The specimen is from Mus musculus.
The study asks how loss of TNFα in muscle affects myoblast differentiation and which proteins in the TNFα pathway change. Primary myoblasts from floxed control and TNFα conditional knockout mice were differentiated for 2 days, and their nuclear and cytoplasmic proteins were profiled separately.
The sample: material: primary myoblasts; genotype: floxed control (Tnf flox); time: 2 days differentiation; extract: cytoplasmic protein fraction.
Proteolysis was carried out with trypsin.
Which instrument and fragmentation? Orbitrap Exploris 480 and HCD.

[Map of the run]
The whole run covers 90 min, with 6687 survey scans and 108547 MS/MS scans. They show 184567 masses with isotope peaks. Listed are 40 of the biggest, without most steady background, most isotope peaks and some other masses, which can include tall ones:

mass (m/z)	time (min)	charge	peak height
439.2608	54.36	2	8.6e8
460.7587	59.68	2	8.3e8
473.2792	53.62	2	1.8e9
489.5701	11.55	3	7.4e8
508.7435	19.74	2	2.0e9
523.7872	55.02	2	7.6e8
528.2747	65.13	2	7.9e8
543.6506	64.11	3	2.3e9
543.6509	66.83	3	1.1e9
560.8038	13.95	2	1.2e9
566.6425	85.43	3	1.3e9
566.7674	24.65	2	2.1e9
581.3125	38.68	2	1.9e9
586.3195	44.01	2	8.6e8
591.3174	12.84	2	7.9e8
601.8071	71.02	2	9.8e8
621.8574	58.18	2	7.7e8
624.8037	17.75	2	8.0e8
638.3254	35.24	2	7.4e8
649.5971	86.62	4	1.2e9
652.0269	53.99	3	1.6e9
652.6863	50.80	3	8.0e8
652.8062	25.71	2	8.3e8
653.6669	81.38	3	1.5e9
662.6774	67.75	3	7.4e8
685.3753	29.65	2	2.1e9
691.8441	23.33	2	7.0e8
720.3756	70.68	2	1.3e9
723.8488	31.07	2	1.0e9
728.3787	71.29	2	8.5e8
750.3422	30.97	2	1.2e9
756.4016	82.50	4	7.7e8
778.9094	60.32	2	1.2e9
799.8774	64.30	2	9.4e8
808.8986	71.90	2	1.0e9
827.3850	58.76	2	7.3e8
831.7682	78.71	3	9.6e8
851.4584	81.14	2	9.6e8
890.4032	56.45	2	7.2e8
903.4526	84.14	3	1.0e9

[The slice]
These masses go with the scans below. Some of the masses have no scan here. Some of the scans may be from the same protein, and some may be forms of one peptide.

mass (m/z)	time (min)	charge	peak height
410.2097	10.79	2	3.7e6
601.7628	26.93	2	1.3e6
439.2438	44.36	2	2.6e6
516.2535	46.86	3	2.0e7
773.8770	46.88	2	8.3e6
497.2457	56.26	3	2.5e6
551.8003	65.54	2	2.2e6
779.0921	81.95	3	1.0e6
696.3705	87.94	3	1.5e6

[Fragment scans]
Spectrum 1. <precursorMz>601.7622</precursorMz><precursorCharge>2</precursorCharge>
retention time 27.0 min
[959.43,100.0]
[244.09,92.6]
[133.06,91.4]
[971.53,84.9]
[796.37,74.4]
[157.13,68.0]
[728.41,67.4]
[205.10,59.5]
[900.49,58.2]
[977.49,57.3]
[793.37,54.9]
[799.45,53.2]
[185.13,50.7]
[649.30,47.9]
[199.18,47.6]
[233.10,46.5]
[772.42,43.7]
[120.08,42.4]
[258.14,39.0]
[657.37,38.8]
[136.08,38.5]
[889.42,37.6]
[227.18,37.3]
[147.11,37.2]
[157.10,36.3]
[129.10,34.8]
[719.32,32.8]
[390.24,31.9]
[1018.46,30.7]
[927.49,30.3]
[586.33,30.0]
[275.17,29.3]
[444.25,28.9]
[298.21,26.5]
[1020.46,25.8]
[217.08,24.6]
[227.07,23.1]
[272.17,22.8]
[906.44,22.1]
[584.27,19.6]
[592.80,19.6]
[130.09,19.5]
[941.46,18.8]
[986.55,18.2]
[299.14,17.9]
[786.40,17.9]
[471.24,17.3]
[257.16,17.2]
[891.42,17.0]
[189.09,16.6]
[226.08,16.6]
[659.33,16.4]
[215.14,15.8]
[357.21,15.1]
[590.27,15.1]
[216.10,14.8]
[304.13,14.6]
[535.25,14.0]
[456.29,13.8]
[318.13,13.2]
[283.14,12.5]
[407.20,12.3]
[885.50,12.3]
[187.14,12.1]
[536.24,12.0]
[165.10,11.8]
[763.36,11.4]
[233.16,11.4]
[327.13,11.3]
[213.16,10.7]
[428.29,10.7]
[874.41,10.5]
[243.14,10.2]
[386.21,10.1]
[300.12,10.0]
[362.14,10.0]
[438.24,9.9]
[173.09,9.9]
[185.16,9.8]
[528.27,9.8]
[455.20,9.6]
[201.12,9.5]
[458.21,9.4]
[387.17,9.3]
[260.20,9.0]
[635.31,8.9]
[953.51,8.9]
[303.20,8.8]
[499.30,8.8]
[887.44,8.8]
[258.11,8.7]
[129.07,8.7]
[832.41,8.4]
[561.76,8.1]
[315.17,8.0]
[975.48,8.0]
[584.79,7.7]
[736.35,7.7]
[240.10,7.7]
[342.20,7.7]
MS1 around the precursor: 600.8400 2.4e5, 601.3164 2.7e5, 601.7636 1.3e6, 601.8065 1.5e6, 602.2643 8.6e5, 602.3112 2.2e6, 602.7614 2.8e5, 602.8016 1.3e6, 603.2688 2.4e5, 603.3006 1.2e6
Interpretation: DQYFNQMEK
Confidence: secure, 99%
Source protein: Eukaryotic translation initiation factor 4 gamma 1 (Eif4g1, Q6NZJ6) (or a close relative)
Assigned peaks: 147.11 -> y1 | 407.20 -> y3 | 649.30 -> y5 | 796.37 -> y6 | 959.43 -> y7 | 244.09 -> b2 | 129.10 -> y1-H2O | 130.09 -> y1-NH3 | 258.14 -> y2-H2O | 226.08 -> b2-H2O | 227.07 -> b2-NH3 | 216.10 -> a2 | 120.08 -> imm. F | 136.08 -> imm. Y

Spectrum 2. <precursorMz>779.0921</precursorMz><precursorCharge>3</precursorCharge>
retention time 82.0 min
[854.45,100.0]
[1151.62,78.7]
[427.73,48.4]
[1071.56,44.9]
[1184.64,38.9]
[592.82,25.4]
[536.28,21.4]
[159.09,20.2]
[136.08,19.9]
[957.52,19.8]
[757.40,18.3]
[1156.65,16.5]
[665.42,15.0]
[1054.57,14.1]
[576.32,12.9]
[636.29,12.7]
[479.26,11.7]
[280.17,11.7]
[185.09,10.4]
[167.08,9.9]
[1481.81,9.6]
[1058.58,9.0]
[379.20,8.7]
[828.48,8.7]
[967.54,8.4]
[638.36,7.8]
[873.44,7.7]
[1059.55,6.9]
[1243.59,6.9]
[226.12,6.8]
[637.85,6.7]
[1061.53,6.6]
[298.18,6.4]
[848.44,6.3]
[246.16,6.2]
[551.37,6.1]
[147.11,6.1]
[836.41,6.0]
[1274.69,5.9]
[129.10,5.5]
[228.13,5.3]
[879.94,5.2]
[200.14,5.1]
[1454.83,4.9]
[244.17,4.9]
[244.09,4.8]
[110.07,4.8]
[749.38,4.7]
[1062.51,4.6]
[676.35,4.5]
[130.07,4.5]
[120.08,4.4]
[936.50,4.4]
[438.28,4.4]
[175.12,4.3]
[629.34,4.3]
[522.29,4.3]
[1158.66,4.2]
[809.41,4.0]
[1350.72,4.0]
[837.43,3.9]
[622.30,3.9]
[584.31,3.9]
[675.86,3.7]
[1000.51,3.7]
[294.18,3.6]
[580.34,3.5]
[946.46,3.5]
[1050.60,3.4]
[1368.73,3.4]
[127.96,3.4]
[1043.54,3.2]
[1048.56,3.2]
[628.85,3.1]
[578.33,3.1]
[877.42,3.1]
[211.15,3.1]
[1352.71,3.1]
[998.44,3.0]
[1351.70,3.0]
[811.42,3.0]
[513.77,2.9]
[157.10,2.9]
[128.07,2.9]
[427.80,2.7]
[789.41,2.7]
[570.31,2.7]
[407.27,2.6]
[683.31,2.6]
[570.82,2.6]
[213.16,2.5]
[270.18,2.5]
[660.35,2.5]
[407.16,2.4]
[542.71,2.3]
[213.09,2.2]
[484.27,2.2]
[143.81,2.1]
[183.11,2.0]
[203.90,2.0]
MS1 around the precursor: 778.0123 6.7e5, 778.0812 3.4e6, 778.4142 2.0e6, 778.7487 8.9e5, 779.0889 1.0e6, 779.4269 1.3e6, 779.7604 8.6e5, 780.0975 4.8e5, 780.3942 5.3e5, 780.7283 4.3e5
Interpretation: RPALLNYENLPSLPPVWEAR
Confidence: secure, 99%
Source protein: Fibroblast growth factor receptor substrate 2 (Frs2, Q8C180)
Assigned peaks: 175.12 -> y1 | 246.16 -> y2 | 660.35 -> y5 | 757.40 -> y6 | 379.20 -> y6++ | 854.45 -> y7 | 427.73 -> y7++ | 967.54 -> y8 | 484.27 -> y8++ | 1054.57 -> y9 | 1151.62 -> y10 | 576.32 -> y10++ | 438.28 -> b4 | 551.37 -> b5 | 665.42 -> b6 | 828.48 -> b7 | 957.52 -> b8 | 479.26 -> b8++ | 1071.56 -> b9 | 536.28 -> b9++ | 1184.64 -> b10 | 592.82 -> b10++ | 1368.73 -> b12 | 1481.81 -> b13 | 837.43 -> y7-NH3 | 584.31 -> b10-NH3++ | 1350.72 -> b12-H2O | 1351.70 -> b12-NH3 | 675.86 -> b12-H2O++ | 676.35 -> b12-NH3++ | 1156.65 -> a10 | 157.10 -> int(PS-CO) | 167.08 -> int(PS-H2O) | 185.09 -> int(PS) | 200.14 -> int(LN-CO) | 211.15 -> int(LP) | 228.13 -> int(LN) | 244.09 -> int(EN) | 280.17 -> int(LPS-H2O) | 294.18 -> int(PPV) | 298.18 -> int(LPS) | 407.16 -> int(NYE) | 407.27 -> int(LPPV) | 136.08 -> imm. Y | 159.09 -> imm. W | 1352.71 -> b12-NH3 isotope

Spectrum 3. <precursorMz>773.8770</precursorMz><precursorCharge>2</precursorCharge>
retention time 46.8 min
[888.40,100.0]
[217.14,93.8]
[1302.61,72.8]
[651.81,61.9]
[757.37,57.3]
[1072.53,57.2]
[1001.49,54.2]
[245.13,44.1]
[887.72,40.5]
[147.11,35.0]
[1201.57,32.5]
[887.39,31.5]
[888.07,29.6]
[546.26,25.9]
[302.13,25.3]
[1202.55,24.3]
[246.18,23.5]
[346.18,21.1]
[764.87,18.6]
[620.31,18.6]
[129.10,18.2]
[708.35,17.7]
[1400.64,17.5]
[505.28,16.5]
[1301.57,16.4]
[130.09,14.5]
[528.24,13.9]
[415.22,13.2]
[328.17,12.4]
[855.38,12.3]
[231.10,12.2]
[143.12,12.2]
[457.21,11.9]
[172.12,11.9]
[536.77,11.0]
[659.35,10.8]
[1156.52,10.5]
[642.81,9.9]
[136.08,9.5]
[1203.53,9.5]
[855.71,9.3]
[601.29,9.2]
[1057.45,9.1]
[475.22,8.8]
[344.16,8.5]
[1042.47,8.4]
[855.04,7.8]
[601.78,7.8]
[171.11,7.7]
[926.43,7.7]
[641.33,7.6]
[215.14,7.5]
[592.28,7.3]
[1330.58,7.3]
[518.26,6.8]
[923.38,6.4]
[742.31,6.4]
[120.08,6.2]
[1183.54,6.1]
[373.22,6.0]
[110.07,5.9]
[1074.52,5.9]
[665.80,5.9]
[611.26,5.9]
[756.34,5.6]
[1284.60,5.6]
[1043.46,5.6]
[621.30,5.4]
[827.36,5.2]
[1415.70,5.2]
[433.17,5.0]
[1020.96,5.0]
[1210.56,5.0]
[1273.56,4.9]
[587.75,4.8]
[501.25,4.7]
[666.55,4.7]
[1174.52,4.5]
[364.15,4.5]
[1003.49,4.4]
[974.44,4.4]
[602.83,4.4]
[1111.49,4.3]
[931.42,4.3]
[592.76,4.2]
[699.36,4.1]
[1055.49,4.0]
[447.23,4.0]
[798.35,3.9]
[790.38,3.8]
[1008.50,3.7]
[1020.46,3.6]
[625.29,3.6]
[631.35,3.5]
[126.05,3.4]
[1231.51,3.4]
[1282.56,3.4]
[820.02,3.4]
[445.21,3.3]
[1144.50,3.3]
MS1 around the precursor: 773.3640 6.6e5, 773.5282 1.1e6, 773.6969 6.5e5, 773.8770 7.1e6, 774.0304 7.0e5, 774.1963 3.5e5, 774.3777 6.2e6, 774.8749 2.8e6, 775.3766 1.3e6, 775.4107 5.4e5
Interpretation: MLTEAIMHDC(+57.02)VVK
Confidence: secure, 99%
Source protein: Eukaryotic translation initiation factor 4 gamma 1 (Eif4g1, Q6NZJ6) (or a close relative)
Assigned peaks: 147.11 -> y1 | 246.18 -> y2 | 505.28 -> y4 | 620.31 -> y5 | 757.37 -> y6 | 888.40 -> y7 | 1001.49 -> y8 | 501.25 -> y8++ | 1072.53 -> y9 | 536.77 -> y9++ | 1201.57 -> y10 | 601.29 -> y10++ | 1302.61 -> y11 | 651.81 -> y11++ | 1415.70 -> y12 | 708.35 -> y12++ | 245.13 -> b2 | 346.18 -> b3 | 475.22 -> b4 | 546.26 -> b5 | 790.38 -> b7 | 1042.47 -> b9 | 1301.57 -> b11 | 1400.64 -> b12 | 129.10 -> y1-H2O | 130.09 -> y1-NH3 | 592.28 -> y10-H2O++ | 1284.60 -> y11-H2O | 642.81 -> y11-H2O++ | 699.36 -> y12-H2O++ | 328.17 -> b3-H2O | 457.21 -> b4-H2O | 641.33 -> b6-H2O | 217.14 -> a2 | 447.23 -> a4 | 518.26 -> a5 | 764.87 -> p-H2O++ | 215.14 -> int(LT) | 231.10 -> int(TE) | 302.13 -> int(TEA) | 415.22 -> int(LTEA) | 445.21 -> int(EAIM) | 110.07 -> imm. H

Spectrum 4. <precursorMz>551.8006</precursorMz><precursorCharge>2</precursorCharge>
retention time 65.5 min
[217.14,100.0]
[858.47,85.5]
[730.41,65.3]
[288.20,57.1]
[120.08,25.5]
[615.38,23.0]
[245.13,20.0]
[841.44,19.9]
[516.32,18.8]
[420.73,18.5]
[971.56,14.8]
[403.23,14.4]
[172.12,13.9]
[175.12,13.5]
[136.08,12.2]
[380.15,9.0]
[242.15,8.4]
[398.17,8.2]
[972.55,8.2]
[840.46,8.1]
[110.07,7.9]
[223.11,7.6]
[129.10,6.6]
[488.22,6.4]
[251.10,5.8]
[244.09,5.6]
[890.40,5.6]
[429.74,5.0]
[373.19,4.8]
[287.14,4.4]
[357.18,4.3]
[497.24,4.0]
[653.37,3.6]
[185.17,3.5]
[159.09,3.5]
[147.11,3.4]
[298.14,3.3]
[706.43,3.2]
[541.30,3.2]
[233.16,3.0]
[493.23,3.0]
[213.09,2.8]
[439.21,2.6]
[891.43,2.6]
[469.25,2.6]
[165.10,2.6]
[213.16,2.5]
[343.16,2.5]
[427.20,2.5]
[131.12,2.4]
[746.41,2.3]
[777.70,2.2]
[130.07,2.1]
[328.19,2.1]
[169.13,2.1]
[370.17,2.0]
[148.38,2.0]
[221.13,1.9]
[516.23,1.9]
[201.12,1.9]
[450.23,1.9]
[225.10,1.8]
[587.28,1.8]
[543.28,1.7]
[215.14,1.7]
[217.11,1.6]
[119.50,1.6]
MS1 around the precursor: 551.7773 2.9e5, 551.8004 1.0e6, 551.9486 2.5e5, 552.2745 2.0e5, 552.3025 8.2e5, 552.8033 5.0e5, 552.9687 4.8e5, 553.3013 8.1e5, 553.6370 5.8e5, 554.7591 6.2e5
Interpretation: MLQDVLDLR
Confidence: favoured, 75%
Other candidates: MLQDVIDLR (outside chance, 25%)
I/L variants: identical fragment masses.
Source protein: Eukaryotic translation initiation factor 4 gamma 1 (Eif4g1, Q6NZJ6) (or a close relative)
Assigned peaks, taking the likeliest candidate: 175.12 -> y1 | 288.20 -> y2 | 403.23 -> y3 | 516.32 -> y4 | 615.38 -> y5 | 730.41 -> y6 | 858.47 -> y7 | 429.74 -> y7++ | 245.13 -> b2 | 373.19 -> b3 | 488.22 -> b4 | 840.46 -> y7-H2O | 841.44 -> y7-NH3 | 420.73 -> y7-H2O++ | 217.14 -> a2 | 543.28 -> p-NH3++ | 185.17 -> int(VL-CO) | 213.16 -> int(VL) | 242.15 -> int(LQ) | 244.09 -> int(QD) | 328.19 -> int(DVL) | 343.16 -> int(QDV) | 357.18 -> int(LQD)

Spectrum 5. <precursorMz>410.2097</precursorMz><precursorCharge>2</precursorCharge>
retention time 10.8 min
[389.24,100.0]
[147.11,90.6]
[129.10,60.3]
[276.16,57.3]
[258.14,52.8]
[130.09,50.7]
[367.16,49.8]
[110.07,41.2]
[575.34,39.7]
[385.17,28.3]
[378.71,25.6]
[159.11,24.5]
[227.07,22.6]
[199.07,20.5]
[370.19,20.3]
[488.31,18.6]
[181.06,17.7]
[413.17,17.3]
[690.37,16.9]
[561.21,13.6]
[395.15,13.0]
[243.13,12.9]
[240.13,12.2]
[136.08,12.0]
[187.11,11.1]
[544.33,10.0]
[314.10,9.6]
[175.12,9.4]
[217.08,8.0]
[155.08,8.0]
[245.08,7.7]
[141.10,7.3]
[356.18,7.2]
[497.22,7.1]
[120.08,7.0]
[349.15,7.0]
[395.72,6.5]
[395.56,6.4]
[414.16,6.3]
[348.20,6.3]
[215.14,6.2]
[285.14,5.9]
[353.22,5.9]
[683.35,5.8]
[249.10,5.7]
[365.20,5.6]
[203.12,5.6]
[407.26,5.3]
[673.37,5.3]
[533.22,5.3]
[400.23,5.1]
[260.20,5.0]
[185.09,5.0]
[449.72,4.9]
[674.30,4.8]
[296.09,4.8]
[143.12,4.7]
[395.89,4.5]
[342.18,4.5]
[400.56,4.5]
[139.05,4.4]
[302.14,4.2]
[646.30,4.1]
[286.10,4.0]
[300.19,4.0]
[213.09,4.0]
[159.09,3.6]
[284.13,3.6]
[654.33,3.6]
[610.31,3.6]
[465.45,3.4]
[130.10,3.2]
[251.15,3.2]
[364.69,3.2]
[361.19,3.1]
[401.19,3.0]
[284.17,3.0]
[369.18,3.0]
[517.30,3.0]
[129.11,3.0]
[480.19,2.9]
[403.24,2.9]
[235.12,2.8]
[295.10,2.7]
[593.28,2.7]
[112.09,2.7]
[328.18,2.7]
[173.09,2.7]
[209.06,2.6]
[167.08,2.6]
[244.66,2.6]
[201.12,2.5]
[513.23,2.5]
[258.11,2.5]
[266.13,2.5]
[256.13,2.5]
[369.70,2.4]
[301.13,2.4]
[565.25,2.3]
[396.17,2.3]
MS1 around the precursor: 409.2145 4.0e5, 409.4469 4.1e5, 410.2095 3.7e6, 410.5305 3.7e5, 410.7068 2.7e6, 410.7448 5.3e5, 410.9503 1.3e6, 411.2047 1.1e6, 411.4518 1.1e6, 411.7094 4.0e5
Interpretation: EDSVIEK
Confidence: secure, 99%
Source protein: Mitochondrial proton/calcium exchanger protein (Letm1, Q9Z2I0)
Assigned peaks: 147.11 -> y1 | 276.16 -> y2 | 389.24 -> y3 | 488.31 -> y4 | 244.66 -> y4++ | 575.34 -> y5 | 690.37 -> y6 | 245.08 -> b2 | 129.10 -> y1-H2O | 130.09 -> y1-NH3 | 258.14 -> y2-H2O | 227.07 -> b2-H2O | 314.10 -> b3-H2O | 413.17 -> b4-H2O | 217.08 -> a2 | 159.11 -> int(SV-CO) | 187.11 -> int(SV) | 215.14 -> int(IE-CO) | 243.13 -> int(IE) | 284.13 -> int(DSV-H2O) | 300.19 -> int(SVI) | 302.14 -> int(DSV)

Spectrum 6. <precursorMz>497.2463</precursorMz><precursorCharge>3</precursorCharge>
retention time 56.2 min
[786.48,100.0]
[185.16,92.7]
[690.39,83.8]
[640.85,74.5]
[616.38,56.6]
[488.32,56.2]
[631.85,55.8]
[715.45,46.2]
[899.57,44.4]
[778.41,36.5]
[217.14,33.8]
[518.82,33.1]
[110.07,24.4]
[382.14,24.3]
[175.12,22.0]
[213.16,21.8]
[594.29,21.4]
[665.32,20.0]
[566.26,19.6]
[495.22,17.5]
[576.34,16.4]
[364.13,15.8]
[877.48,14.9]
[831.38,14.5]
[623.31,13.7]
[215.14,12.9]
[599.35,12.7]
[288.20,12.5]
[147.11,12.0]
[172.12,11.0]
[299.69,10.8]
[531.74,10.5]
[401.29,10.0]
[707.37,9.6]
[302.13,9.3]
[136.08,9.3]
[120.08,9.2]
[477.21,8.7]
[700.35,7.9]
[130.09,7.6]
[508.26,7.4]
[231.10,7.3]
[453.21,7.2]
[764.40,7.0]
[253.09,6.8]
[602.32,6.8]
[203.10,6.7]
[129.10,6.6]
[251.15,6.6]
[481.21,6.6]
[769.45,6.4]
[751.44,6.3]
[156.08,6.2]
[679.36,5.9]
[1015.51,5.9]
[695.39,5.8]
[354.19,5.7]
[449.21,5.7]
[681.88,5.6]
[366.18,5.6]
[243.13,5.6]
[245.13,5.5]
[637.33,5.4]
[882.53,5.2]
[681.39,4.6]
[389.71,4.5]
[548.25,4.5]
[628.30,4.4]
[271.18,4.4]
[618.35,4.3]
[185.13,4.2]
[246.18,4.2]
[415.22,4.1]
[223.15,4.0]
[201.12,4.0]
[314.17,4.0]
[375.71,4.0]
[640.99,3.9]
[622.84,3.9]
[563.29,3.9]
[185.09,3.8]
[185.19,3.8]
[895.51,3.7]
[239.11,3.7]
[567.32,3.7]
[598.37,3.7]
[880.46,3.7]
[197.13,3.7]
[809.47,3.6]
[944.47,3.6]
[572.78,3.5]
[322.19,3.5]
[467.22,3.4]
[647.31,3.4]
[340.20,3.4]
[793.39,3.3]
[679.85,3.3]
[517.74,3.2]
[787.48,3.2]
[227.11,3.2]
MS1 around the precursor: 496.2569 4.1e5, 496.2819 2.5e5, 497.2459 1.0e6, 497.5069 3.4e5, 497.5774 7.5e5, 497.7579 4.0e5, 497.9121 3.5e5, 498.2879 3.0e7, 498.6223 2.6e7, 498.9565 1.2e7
Against scan 3, this peptide measures about 57.02 Da lighter. Shared peaks include that scan's b2, y1 and y2. Shifted by that mass: scan 3's y5 to 563.29, y6 to 700.35, y7 to 831.38, y8 to 944.47, y9 to 1015.51.
Interpretation: MLTEAIMHDCVVK
Confidence: probable, 90%
Source protein: Eukaryotic translation initiation factor 4 gamma 1 (Eif4g1, Q6NZJ6) (or a close relative)
Assigned peaks: 147.11 -> y1 | 246.18 -> y2 | 563.29 -> y5 | 700.35 -> y6 | 831.38 -> y7 | 944.47 -> y8 | 1015.51 -> y9 | 508.26 -> y9++ | 572.78 -> y10++ | 623.31 -> y11++ | 679.85 -> y12++ | 245.13 -> b2 | 129.10 -> y1-H2O | 130.09 -> y1-NH3 | 217.14 -> a2 | 110.07 -> imm. H

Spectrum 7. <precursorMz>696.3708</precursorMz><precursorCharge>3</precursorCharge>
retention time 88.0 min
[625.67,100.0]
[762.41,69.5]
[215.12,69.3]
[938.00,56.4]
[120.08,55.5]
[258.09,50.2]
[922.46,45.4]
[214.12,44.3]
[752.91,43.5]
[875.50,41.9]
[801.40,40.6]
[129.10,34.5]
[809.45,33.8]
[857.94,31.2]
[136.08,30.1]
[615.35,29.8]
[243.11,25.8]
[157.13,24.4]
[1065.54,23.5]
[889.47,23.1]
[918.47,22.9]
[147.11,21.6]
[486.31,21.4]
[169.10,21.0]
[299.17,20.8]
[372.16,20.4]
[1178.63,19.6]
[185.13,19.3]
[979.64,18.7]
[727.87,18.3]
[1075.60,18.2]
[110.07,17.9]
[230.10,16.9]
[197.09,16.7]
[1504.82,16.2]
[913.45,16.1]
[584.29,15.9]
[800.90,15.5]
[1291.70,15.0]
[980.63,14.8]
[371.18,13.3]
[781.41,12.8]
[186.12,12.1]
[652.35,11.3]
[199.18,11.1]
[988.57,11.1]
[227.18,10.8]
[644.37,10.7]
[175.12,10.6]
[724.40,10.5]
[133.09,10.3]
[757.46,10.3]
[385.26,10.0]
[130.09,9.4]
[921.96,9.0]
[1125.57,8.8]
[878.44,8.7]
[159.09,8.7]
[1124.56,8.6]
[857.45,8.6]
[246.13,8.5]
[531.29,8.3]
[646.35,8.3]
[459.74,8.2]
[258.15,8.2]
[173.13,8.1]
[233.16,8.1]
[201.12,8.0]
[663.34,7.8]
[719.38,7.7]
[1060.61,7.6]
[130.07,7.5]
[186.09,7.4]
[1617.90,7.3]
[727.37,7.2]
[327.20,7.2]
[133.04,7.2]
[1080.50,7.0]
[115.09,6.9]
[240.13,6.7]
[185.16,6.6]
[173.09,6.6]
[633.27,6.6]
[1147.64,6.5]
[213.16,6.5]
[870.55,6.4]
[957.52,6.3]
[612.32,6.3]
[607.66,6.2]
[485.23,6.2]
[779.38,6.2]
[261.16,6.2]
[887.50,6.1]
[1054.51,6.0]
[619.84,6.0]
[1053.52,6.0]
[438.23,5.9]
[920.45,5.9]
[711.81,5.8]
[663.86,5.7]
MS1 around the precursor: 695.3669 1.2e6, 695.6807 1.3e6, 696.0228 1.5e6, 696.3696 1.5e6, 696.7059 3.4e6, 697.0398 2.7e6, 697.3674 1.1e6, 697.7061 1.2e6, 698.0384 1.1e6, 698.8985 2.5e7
Interpretation: ALMTTVC(+57.02)YSAIIFETPLR with an M+1 precursor
Confidence: probable, 90%
Source protein: Eukaryotic translation initiation factor 4 gamma 1 (Eif4g1, Q6NZJ6)
Assigned peaks: 175.12 -> y1 | 385.26 -> y3 | 615.35 -> y5 | 762.41 -> y6 | 875.50 -> y7 | 988.57 -> y8 | 185.13 -> b2 | 299.17 -> y5-H2O++ | 1291.70 -> y11-H2O | 646.35 -> y11-H2O++ | 157.13 -> a2 | 120.08 -> imm. F | 133.04 -> imm. C(cam) | 136.08 -> imm. Y

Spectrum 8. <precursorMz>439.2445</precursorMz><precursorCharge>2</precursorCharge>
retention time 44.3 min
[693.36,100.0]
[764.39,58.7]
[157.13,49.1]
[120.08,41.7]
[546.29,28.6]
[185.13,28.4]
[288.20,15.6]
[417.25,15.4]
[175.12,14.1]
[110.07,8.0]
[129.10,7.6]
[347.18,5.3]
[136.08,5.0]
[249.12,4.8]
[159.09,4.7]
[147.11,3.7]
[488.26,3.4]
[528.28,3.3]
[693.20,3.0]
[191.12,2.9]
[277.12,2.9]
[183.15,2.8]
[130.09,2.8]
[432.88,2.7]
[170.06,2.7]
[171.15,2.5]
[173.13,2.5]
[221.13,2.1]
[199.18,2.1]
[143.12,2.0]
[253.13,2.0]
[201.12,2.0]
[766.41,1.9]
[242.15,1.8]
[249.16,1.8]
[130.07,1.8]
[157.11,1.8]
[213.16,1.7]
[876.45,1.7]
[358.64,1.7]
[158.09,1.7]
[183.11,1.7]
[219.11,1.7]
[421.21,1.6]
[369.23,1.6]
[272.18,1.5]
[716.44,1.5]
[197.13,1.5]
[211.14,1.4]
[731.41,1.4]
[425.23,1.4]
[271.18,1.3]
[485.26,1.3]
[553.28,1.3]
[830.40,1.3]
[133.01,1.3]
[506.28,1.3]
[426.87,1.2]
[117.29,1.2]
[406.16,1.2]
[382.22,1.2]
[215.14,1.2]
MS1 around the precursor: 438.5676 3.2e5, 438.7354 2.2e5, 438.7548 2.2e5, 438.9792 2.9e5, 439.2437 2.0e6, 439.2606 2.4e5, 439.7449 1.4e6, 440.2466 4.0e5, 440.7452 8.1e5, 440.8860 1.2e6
Interpretation: LAFEELR
Confidence: secure, 99%
Source protein: Eukaryotic translation initiation factor 4 gamma 1 (Eif4g1, Q6NZJ6) (or a close relative)
Assigned peaks: 175.12 -> y1 | 288.20 -> y2 | 417.25 -> y3 | 546.29 -> y4 | 693.36 -> y5 | 347.18 -> y5++ | 764.39 -> y6 | 185.13 -> b2 | 157.11 -> y1-H2O | 158.09 -> y1-NH3 | 271.18 -> y2-NH3 | 528.28 -> y4-H2O | 157.13 -> a2 | 191.12 -> int(AF-CO) | 219.11 -> int(AF) | 249.12 -> int(FE-CO) | 277.12 -> int(FE) | 120.08 -> imm. F

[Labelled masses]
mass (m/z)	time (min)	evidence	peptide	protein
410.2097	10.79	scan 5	EDSVIEK	Letm1
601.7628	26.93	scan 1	DQYFNQMEK	Eif4g1 (or a close relative)
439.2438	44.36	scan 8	LAFEELR	Eif4g1 (or a close relative)
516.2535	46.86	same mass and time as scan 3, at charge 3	MLTEAIMHDC(+57.02)VVK	Eif4g1 (or a close relative)
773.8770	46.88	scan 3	MLTEAIMHDC(+57.02)VVK	Eif4g1 (or a close relative)
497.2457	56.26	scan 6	MLTEAIMHDCVVK	Eif4g1 (or a close relative)
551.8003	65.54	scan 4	MLQDVLDLR (I or L uncertain)	Eif4g1 (or a close relative)
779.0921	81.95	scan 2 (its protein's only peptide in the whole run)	RPALLNYENLPSLPPVWEAR	Frs2 (rests on one peptide)
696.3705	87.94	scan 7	ALMTTVC(+57.02)YSAIIFETPLR with an M+1 precursor	Eif4g1

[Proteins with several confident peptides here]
- Scans 1, 3, 4, 6, 7 and 8: 5 peptides of Eukaryotic translation initiation factor 4 gamma 1 (Eif4g1, Q6NZJ6). These scans cover residues 914-926, 960-968, 982-990, 1438-1444 and 1481-1498 of its 1600 residues. 4 of the peptides could also come from a close relative.